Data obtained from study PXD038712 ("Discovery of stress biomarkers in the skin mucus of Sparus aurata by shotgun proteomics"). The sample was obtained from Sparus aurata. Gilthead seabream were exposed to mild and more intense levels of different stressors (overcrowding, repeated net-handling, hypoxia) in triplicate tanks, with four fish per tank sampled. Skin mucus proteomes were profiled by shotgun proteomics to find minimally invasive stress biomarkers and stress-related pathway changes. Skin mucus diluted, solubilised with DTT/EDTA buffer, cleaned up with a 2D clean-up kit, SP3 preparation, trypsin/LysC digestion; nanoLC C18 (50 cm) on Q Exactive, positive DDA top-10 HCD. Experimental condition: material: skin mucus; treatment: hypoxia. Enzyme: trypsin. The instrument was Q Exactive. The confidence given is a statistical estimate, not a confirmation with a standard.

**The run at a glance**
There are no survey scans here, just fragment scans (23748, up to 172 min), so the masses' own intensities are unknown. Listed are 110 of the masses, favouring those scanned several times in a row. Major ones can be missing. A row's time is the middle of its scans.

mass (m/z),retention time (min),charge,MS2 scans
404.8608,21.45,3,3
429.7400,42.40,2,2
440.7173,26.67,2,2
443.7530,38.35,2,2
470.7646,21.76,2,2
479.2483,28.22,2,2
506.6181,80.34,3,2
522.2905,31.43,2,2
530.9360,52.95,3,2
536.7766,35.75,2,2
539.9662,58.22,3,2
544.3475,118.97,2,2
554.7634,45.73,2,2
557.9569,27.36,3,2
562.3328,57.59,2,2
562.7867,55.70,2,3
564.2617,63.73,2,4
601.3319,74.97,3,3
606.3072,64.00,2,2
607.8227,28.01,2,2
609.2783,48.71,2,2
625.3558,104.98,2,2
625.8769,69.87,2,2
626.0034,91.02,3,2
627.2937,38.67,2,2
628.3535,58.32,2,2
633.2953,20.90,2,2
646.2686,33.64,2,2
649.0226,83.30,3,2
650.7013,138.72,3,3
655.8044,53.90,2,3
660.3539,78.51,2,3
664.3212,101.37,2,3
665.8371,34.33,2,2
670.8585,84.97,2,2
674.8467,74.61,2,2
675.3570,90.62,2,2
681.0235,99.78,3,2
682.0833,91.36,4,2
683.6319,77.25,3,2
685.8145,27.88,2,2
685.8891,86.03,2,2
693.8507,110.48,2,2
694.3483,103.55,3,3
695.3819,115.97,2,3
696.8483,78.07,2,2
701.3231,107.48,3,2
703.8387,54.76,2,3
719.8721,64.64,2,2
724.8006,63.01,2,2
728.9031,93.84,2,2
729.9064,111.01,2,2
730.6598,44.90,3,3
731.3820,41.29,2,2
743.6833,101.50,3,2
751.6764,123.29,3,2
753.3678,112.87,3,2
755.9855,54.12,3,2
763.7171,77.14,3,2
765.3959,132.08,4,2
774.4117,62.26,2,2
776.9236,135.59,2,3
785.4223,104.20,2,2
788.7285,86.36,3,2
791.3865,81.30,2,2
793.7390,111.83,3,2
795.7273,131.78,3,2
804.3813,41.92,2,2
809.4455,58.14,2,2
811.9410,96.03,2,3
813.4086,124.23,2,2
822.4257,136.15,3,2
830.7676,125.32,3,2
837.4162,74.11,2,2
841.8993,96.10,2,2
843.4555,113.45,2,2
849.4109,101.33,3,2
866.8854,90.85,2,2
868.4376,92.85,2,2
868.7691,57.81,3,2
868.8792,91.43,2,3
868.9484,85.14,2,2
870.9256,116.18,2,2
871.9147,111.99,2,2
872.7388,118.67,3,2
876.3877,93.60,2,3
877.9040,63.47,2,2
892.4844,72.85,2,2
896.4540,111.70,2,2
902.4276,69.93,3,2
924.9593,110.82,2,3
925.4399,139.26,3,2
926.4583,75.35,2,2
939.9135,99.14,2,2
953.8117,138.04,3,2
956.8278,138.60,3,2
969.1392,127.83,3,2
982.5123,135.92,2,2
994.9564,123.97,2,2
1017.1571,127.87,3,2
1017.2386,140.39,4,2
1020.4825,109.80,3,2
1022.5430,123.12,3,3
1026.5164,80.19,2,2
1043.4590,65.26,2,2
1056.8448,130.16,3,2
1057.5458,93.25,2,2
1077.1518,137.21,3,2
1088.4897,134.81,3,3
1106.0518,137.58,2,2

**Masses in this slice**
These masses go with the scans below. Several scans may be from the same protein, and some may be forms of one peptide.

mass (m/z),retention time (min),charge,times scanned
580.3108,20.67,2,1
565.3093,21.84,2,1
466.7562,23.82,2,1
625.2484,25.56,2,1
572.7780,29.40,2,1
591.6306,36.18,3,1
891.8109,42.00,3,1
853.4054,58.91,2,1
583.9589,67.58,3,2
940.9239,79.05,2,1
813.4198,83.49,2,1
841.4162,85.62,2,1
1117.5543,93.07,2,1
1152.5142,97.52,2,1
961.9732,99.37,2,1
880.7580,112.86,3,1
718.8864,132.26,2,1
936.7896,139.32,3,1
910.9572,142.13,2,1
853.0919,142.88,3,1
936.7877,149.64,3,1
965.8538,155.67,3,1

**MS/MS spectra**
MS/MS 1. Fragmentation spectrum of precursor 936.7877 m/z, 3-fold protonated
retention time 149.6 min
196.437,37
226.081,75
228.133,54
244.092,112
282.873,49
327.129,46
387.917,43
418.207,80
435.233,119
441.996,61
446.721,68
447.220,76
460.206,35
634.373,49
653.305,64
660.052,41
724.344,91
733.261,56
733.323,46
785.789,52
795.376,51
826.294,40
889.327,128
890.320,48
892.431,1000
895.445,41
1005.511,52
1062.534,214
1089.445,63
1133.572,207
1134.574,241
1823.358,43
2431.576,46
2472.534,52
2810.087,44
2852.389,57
What each peak is: 892.431 -> y8; 1134.574 -> y11 isotope; 1062.534 -> y10; 1133.572 -> y11; 889.327 -> b8-H2O; 435.233 -> y3; 244.092 -> b2; 724.344 -> y6; 418.207 -> y3-NH3; 447.220 -> y8++ isotope; 226.081 -> b2-H2O; 446.721 -> y8++; 653.305 -> y5; 1089.445 -> b10-H2O; 228.133 -> internal LN; 1005.511 -> y9; 795.376 -> y7; 890.320 -> b8-NH3; 327.129 -> b3-H2O
Proposed sequence: ENTADDNFLSLLNEVAGIPAASMPYR, fairly high

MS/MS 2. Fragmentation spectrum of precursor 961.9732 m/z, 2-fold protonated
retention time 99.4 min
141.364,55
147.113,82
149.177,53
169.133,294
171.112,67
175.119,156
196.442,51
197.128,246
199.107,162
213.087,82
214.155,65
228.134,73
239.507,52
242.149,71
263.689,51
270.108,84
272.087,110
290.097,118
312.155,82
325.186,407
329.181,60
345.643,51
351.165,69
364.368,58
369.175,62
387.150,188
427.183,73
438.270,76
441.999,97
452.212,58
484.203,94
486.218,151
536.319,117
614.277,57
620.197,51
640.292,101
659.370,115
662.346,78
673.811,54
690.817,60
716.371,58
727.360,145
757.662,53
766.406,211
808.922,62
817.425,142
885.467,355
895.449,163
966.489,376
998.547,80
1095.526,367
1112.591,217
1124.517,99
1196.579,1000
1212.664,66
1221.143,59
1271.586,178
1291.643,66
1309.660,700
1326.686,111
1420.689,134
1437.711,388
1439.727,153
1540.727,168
What each peak is: 1196.579 -> y10; 1309.660 -> y11; 325.186 -> internal PVQ; 1437.711 -> y12; 966.489 -> y8; 1095.526 -> y9; 169.133 -> internal PV-CO; 197.128 -> internal PV; 766.406 -> y6; 387.150 -> b4; 895.449 -> y7; 175.119 -> y1; 486.218 -> b5; 727.360 -> b7; 817.425 -> y14++; 1420.689 -> y12-NH3; 290.097 -> b3; 536.319 -> y4; 272.087 -> b3-H2O; 312.155 -> internal DPV; 213.087 -> internal DP; 438.270 -> internal PVQL; 228.134 -> internal VQ; 242.149 -> internal QL; 1291.643 -> y11-H2O; 214.155 -> internal QL-CO; 614.277 -> b6
Proposed sequence: SSDPVQLTEAETEYVVR, high

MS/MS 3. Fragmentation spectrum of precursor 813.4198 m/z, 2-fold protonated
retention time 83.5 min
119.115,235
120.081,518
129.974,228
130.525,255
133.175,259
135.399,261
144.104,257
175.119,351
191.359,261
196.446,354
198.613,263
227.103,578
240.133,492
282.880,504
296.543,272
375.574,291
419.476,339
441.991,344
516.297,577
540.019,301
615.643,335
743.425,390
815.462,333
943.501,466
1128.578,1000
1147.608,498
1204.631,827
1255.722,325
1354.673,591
What each peak is: 1128.578 -> y10; 1354.673 -> y12; 516.297 -> y4; 943.501 -> y8; 743.425 -> y6; 175.119 -> y1
Proposed sequence: ASLPEGQEAINPLMR, fairly high

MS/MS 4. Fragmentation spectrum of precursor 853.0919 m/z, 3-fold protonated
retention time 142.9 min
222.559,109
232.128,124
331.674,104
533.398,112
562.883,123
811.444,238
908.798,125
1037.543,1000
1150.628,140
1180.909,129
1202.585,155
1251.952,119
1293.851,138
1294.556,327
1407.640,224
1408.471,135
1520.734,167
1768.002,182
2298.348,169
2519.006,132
What each peak is: 1037.543 -> y8; 1294.556 -> b10; 811.444 -> y6; 1407.640 -> b11; 1520.734 -> b12; 1150.628 -> y9
Proposed sequence: RVFIMDNC(cam)EELIPEYLNFVR, low

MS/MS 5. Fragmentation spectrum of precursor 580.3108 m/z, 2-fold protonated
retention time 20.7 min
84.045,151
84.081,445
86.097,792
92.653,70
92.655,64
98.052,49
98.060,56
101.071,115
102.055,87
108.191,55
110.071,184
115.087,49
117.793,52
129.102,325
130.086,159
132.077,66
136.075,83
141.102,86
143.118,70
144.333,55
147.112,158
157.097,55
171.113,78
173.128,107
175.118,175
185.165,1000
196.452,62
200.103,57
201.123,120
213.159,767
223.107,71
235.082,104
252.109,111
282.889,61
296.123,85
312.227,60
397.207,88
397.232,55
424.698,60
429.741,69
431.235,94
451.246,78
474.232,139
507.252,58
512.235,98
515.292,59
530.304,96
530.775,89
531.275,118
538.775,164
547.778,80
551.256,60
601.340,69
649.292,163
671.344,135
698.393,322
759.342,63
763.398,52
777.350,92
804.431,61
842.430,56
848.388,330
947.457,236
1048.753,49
What each peak is: 185.165 -> a2; 86.097 -> immonium L/I; 213.159 -> b2; 84.081 -> immonium K-NH3; 848.388 -> y7; 129.102 -> y1-H2O; 947.457 -> y8; 110.071 -> immonium H; 649.292 -> y5; 130.086 -> y1-NH3; 147.112 -> y1; 84.045 -> immonium Q-NH3; 474.232 -> y8++; 531.275 -> y9++ isotope; 101.071 -> immonium Q; 512.235 -> y4; 777.350 -> y6; 530.775 -> y9++; 397.207 -> y3; 136.075 -> immonium Y; 171.113 -> internal VA; 143.118 -> internal VA-CO; 759.342 -> y6-H2O; 424.698 -> y7++; 312.227 -> b3; 507.252 -> b9++; 200.103 -> internal AQ
Proposed sequence: VLVAQHDSYK, high

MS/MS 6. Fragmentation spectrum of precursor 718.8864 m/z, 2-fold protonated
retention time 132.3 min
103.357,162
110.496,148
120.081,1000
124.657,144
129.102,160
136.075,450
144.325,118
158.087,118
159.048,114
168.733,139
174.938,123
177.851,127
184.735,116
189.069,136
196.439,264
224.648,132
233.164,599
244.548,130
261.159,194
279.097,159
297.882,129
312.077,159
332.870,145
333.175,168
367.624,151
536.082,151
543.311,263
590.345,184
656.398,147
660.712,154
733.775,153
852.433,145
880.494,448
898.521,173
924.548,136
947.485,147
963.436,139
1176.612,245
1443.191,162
What each peak is: 120.081 -> immonium F; 233.164 -> a2; 136.075 -> immonium Y; 543.311 -> y5; 1176.612 -> y10; 261.159 -> b2; 898.521 -> y8; 333.175 -> y3; 129.102 -> y1-H2O; 279.097 -> internal YD; 656.398 -> y6
Proposed sequence: FLYDLELPIADK, fairly high

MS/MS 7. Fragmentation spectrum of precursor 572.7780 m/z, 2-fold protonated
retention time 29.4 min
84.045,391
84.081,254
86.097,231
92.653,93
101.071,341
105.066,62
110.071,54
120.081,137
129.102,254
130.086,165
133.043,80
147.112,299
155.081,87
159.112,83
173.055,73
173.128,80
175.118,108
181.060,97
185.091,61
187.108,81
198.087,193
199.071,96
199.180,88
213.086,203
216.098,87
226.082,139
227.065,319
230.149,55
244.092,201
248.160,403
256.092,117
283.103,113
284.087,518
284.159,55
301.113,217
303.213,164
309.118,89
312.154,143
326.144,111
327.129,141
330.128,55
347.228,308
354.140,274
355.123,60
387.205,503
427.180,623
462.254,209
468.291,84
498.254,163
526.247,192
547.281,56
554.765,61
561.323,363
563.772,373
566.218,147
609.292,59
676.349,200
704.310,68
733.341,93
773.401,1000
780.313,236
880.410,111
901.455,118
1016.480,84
What each peak is: 773.401 -> y7; 427.180 -> internal PDVD; 284.087 -> b3-NH3; 387.205 -> y7++; 248.160 -> y2; 84.045 -> immonium Q-NH3; 563.772 -> precursor-H2O++; 561.323 -> y5; 101.071 -> a1; 227.065 -> b2-NH3; 347.228 -> y3; 147.112 -> y1; 354.140 -> b4-H2O; 84.081 -> immonium K-NH3; 129.102 -> y1-H2O; 780.313 -> b8-H2O; 301.113 -> b3; 462.254 -> y4; 213.086 -> internal PD; 244.092 -> b2; 676.349 -> y6; 526.247 -> internal PDVDV; 130.086 -> y1-NH3; 566.218 -> b6-H2O; 312.154 -> internal PDV; 226.082 -> b2-H2O; 901.455 -> y9; 283.103 -> b3-H2O; 216.098 -> a2; 1016.480 -> y10; 173.055 -> internal DG; 185.091 -> internal PD-CO; 355.123 -> b4-NH3; 230.149 -> y2-H2O; 330.128 -> internal DVD
Proposed sequence: QDGAPDVDVTK, high

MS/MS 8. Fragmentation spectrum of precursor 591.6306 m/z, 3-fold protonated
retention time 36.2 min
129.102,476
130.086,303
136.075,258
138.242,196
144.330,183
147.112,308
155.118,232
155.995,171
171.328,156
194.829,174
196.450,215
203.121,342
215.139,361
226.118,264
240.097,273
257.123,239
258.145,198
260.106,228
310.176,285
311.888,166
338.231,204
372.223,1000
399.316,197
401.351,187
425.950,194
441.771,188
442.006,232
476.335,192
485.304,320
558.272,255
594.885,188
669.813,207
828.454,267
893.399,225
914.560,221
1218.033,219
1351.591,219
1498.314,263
What each peak is: 372.223 -> y3; 129.102 -> y1-H2O; 203.121 -> a2; 485.304 -> y4; 147.112 -> y1; 130.086 -> y1-NH3; 828.454 -> y7; 558.272 -> b5; 258.145 -> y2-NH3
Proposed sequence: VMQQAMQQSQQLPQK, fairly high

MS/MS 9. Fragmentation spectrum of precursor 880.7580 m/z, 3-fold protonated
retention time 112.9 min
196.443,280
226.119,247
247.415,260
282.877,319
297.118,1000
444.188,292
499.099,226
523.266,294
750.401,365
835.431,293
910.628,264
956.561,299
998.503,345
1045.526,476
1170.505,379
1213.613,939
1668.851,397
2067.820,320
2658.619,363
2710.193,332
What each peak is: 297.118 -> b3; 1668.851 -> y15; 750.401 -> y6; 998.503 -> y18++; 444.188 -> b4
Proposed sequence: (pyro)-QGQFSNPETPGYVGFANLPNQVHR, low

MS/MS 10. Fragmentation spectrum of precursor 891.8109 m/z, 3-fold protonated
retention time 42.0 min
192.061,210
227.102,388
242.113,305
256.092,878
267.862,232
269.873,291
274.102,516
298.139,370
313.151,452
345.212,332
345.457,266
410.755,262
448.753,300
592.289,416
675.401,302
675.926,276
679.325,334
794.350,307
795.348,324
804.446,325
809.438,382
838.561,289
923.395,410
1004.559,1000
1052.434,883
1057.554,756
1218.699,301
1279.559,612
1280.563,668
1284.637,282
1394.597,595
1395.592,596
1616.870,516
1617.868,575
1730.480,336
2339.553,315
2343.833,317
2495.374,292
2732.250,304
What each peak is: 1004.559 -> y9; 1057.554 -> b11; 1617.868 -> y15 isotope; 1616.870 -> y15; 313.151 -> b4-H2O; 298.139 -> internal APE; 345.212 -> y3; 804.446 -> y7; 242.113 -> b3-H2O; 675.401 -> y6; 1218.699 -> y11
Proposed sequence: GTTAKPVETTAPEATTLTVETTKPTK, low
Likely interfering peptide: GTDLDGGIEEDSGEGTTK (2+), giving 274.102 -> b3; 592.289 -> y6; 679.325 -> y7; 794.350 -> y8; 923.395 -> y9; 1052.434 -> y10; 1279.559 -> y13; 1394.597 -> y14

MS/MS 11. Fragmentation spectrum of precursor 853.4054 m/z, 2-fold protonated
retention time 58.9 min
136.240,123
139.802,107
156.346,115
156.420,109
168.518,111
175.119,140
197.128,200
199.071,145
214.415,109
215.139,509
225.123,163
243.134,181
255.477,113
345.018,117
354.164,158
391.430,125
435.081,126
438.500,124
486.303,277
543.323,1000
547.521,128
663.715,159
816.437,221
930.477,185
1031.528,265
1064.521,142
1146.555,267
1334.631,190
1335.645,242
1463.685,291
What each peak is: 543.323 -> y5; 215.139 -> a2; 1463.685 -> y13; 486.303 -> y4; 1146.555 -> y10; 1031.528 -> y9; 1335.645 -> y12 isotope; 816.437 -> y7; 1334.631 -> y12; 930.477 -> y8; 243.134 -> b2; 225.123 -> b2-H2O; 354.164 -> b3-H2O; 175.119 -> y1
Proposed sequence: EIESTDTNC(cam)IGPTLR, high

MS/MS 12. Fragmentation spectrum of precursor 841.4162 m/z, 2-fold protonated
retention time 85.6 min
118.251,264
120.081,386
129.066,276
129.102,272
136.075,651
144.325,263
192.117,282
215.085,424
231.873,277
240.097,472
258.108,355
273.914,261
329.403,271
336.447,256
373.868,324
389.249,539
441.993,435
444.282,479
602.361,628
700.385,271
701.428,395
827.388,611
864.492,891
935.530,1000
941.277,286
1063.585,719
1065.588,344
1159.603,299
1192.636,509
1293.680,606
What each peak is: 935.530 -> y8; 864.492 -> y7; 1063.585 -> y9; 136.075 -> immonium Y; 602.361 -> y5; 1293.680 -> y11; 389.249 -> y3; 1192.636 -> y10; 240.097 -> b2-H2O; 701.428 -> y6; 258.108 -> b2
Proposed sequence: EQMTEQAYVNVLTR, high

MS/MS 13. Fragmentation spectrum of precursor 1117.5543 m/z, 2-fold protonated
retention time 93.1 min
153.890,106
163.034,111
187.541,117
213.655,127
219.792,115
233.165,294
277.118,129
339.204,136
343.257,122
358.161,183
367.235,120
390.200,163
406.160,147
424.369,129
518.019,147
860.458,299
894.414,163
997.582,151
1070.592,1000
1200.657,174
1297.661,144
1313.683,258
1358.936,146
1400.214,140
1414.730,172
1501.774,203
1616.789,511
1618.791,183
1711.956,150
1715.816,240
What each peak is: 1070.592 -> y10; 1616.789 -> y15; 860.458 -> y8; 233.165 -> a2; 1313.683 -> y12; 1501.774 -> y14; 358.161 -> internal EEV; 1414.730 -> y13; 390.200 -> b3; 406.160 -> internal FEE; 277.118 -> internal FE
Proposed sequence: IFEEVDSTNEPLGSNSIQVR, fairly high

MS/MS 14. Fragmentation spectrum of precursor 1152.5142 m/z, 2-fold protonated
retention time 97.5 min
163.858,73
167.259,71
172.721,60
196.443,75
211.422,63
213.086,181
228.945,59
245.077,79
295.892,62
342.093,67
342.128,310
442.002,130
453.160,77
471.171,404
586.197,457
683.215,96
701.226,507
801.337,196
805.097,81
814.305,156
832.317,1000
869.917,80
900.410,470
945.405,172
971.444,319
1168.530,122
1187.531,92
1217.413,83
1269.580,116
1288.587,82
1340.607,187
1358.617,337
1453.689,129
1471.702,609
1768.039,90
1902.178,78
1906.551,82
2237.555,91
What each peak is: none
Proposed sequence: unassigned

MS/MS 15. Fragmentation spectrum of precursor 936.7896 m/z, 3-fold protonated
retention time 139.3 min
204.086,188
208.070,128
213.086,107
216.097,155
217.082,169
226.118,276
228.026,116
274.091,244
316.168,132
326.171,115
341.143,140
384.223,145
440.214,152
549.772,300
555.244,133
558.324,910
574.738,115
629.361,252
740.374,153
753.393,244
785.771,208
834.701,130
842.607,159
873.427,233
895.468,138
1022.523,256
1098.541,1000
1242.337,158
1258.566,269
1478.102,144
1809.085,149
What each peak is: 1098.541 -> y11; 558.324 -> y6; 549.772 -> y11++; 226.118 -> internal PQ; 1258.566 -> y12; 1022.523 -> b9; 629.361 -> y7; 753.393 -> internal PLDWLQ; 873.427 -> y9; 216.097 -> internal NT; 341.143 -> internal PQD; 326.171 -> internal PLD
Proposed sequence: APTPLDWLQLENTAC(cam)PQDEAPGSGLK, low

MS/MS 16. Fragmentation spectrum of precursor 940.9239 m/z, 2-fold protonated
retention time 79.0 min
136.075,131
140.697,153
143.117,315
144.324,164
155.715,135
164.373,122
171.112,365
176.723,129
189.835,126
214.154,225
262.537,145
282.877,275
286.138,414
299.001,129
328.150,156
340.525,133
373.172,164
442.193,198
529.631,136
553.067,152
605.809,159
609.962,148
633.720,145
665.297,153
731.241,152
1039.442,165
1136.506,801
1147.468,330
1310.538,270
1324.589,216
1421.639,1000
What each peak is: 1421.639 -> y12; 1136.506 -> y9; 286.138 -> b3; 171.112 -> b2; 143.117 -> a2; 1324.589 -> y11; 442.193 -> b5-H2O; 373.172 -> b4; 136.075 -> immonium Y
Proposed sequence: AVDSSPSTPSMNSYFYK, fairly high

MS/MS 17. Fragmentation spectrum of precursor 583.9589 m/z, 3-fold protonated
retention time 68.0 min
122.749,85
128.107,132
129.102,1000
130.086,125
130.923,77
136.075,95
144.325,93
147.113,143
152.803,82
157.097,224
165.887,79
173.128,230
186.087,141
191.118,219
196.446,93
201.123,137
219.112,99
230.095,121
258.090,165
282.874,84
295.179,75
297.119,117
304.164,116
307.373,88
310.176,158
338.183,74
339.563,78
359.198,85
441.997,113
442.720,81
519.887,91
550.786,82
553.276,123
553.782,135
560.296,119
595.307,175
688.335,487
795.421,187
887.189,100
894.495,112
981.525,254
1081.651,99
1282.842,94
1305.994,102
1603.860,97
What each peak is: 129.102 -> a2; 688.335 -> y12++; 981.525 -> y9; 173.128 -> internal IS-CO; 157.097 -> b2; 191.118 -> internal FA-CO; 795.421 -> y7; 595.307 -> y5; 258.090 -> internal PC(cam); 310.176 -> y2; 147.113 -> y1; 201.123 -> internal IS; 130.086 -> y1-NH3; 230.095 -> internal PC(cam)-CO; 304.164 -> b3; 894.495 -> y8; 219.112 -> internal FA; 136.075 -> immonium Y; 550.786 -> y10-H2O++
Proposed sequence: GVFAPC(cam)HSVISPSTYK, high

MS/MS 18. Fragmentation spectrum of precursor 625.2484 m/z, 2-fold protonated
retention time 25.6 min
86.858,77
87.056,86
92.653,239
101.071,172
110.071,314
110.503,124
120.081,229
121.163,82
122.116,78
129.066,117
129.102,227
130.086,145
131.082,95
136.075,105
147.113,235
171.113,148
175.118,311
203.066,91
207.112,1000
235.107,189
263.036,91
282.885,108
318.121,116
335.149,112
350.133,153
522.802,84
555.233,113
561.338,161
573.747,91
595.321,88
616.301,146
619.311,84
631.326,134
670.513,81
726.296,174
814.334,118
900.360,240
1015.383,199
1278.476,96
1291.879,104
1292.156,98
What each peak is: 207.112 -> a2; 175.118 -> y1; 900.360 -> y8; 120.081 -> immonium F; 1015.383 -> y9; 235.107 -> b2; 726.296 -> y6; 350.133 -> b3; 318.121 -> y2-NH3; 555.233 -> y4; 335.149 -> y2; 136.075 -> immonium Y; 203.066 -> internal DS; 87.056 -> immonium N
Proposed sequence: SFDSSGNGYC(cam)R, high

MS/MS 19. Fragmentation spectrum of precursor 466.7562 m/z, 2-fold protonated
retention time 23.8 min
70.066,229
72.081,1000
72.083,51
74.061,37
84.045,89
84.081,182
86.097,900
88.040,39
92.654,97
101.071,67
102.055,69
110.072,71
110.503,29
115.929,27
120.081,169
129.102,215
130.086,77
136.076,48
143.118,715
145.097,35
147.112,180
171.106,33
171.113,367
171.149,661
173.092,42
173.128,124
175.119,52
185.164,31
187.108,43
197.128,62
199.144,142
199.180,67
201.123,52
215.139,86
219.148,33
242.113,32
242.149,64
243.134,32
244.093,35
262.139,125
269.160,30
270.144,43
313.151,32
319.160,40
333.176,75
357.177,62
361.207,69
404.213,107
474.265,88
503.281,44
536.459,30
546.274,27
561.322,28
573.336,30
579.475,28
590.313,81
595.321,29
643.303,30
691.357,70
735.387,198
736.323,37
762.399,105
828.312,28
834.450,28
What each peak is: 72.081 -> immonium V; 86.097 -> immonium L/I; 143.118 -> a2; 171.113 -> b2; 129.102 -> y1-H2O; 84.081 -> immonium K-NH3; 147.112 -> y1; 262.139 -> y2; 404.213 -> y4; 762.399 -> y8; 590.313 -> y6; 130.086 -> y1-NH3; 333.176 -> y3; 691.357 -> y7; 242.149 -> b3; 357.177 -> internal VAAD; 503.281 -> y5; 187.108 -> internal SV; 173.092 -> internal AT; 88.040 -> immonium D; 74.061 -> immonium T; 145.097 -> internal AT-CO
Proposed sequence: GLATSVAADK, high

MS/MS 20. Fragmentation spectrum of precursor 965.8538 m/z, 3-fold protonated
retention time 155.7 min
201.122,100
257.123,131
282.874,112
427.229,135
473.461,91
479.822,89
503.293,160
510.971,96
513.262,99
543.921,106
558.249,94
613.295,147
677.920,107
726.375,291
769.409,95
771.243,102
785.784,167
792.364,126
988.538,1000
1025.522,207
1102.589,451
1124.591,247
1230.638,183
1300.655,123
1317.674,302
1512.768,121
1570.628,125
What each peak is: 988.538 -> y9; 1102.589 -> y10; 1317.674 -> y12; 726.375 -> b8; 1124.591 -> b12; 1025.522 -> b11; 1230.638 -> y11; 503.293 -> y4; 613.295 -> b7; 427.229 -> b5; 257.123 -> b3; 1300.655 -> y12-NH3; 201.122 -> internal LS
Proposed sequence: AGQVADAILDAVIEVLSQNPSSTLNTIR, fairly high

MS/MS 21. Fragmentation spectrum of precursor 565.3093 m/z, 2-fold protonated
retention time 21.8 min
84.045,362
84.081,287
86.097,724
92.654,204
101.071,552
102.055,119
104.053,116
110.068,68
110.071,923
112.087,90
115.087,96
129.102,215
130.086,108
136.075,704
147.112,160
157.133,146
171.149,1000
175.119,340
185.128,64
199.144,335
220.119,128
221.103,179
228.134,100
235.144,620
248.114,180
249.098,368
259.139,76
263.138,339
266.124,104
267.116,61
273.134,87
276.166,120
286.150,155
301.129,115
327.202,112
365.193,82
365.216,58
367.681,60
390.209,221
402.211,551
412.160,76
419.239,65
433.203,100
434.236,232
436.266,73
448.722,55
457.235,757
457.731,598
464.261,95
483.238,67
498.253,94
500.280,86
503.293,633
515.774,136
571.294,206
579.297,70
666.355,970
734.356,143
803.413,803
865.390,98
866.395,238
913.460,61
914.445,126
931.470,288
What each peak is: 171.149 -> a2; 666.355 -> y5; 110.071 -> immonium H; 803.413 -> y6; 457.235 -> y7-H2O++; 86.097 -> immonium L/I; 136.075 -> immonium Y; 503.293 -> y4; 457.731 -> y7-NH3++; 101.071 -> immonium Q; 402.211 -> y6++; 84.045 -> immonium Q-NH3; 175.119 -> y1; 199.144 -> b2; 931.470 -> y7; 390.209 -> y3; 515.774 -> y8++; 914.445 -> y7-NH3; 276.166 -> y2; 301.129 -> internal HY; 327.202 -> b3; 266.124 -> internal QH; 228.134 -> internal VQ; 464.261 -> b4; 112.087 -> immonium R-NH3; 273.134 -> internal HY-CO; 365.193 -> internal VQH; 259.139 -> y2-NH3; 436.266 -> a4; 913.460 -> y7-H2O
Proposed sequence: VVQHYLNTR, high

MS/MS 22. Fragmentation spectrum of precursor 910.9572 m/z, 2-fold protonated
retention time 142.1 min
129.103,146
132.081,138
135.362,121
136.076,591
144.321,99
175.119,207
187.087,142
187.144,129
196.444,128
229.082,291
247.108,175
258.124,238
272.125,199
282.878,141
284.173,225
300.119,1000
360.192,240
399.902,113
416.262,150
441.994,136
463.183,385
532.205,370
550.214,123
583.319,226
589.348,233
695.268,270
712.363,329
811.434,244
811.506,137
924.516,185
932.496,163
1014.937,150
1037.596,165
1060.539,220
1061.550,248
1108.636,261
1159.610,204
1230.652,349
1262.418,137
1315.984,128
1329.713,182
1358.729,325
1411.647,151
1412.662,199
What each peak is: 300.119 -> b3; 136.076 -> immonium Y; 463.183 -> b4; 532.205 -> b5-H2O; 712.363 -> y6; 1358.729 -> y12; 229.082 -> b2; 695.268 -> b6-H2O; 1108.636 -> y10; 811.434 -> y7; 583.319 -> y5; 284.173 -> y2; 272.125 -> a3; 924.516 -> y8; 1037.596 -> y9; 129.103 -> y1-H2O; 550.214 -> b5
Proposed sequence: (ac)-ADAYSYALLVELGEHK, high
Likely interfering peptide: YTLLVAVENEVPFAVR (2+), giving 175.119 -> y1; 589.348 -> y5; 1060.539 -> y9; 1159.610 -> y10; 1230.652 -> y11; 1329.713 -> y12

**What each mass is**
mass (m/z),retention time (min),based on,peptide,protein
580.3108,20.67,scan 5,VLVAQHDSYK,ETFA
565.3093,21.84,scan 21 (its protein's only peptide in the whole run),VVQHYLNTR,Cystatin LXN-type domain-containing protein (A0A671VXW4) (rests on one peptide)
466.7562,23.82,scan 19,GLATSVAADK,FASN
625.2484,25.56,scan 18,SFDSSGNGYC(cam)R,FASN
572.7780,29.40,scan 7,QDGAPDVDVTK,GARS1
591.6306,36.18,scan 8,VMQQAMQQSQQLPQK,SF3A1
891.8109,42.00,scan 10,GTTAKPVETTAPEATTLTVETTKPTK (uncertain),"VWFD domain-containing protein (A0A671UB16), if the peptide is right"
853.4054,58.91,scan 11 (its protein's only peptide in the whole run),EIESTDTNC(cam)IGPTLR,EXOC6B (rests on one peptide)
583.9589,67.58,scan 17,GVFAPC(cam)HSVISPSTYK,VWFD domain-containing protein (A0A671UB16)
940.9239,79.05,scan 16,AVDSSPSTPSMNSYFYK,VAC14
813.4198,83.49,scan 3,ASLPEGQEAINPLMR,FAM151A
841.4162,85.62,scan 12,EQMTEQAYVNVLTR,FASN
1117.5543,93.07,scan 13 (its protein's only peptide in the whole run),IFEEVDSTNEPLGSNSIQVR,IGBP1C (rests on one peptide)
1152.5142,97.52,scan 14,unlabelled,-
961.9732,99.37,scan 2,SSDPVQLTEAETEYVVR,COPG2
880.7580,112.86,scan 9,(pyro)-QGQFSNPETPGYVGFANLPNQVHR (uncertain),"a variant or close relative of Zgc:63587 (A0A671TJX2), if the peptide is right"
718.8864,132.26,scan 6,FLYDLELPIADK,MTHFD1
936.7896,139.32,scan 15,APTPLDWLQLENTAC(cam)PQDEAPGSGLK (uncertain),"UBA2, if the peptide is right"
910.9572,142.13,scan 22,(ac)-ADAYSYALLVELGEHK,parp14rs1
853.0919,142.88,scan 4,RVFIMDNC(cam)EELIPEYLNFVR (uncertain),"HSP90AB1, if the peptide is right"
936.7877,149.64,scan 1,ENTADDNFLSLLNEVAGIPAASMPYR,FASN
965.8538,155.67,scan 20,AGQVADAILDAVIEVLSQNPSSTLNTIR,parp14rs1

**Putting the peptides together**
- Scans 1, 12, 18 and 19: 4 peptides of Fatty acid synthase (FASN, A0A671VHI1). These scans cover residues 214-224, 443-468, 1534-1547 and 1630-1639 of its 2513 residues.
- Scans 20 and 22: 2 peptides of Poly [ADP-ribose] polymerase (parp14rs1, A0A671VZ19). These scans cover residues 2-17 and 1320-1347 of its 1783 residues.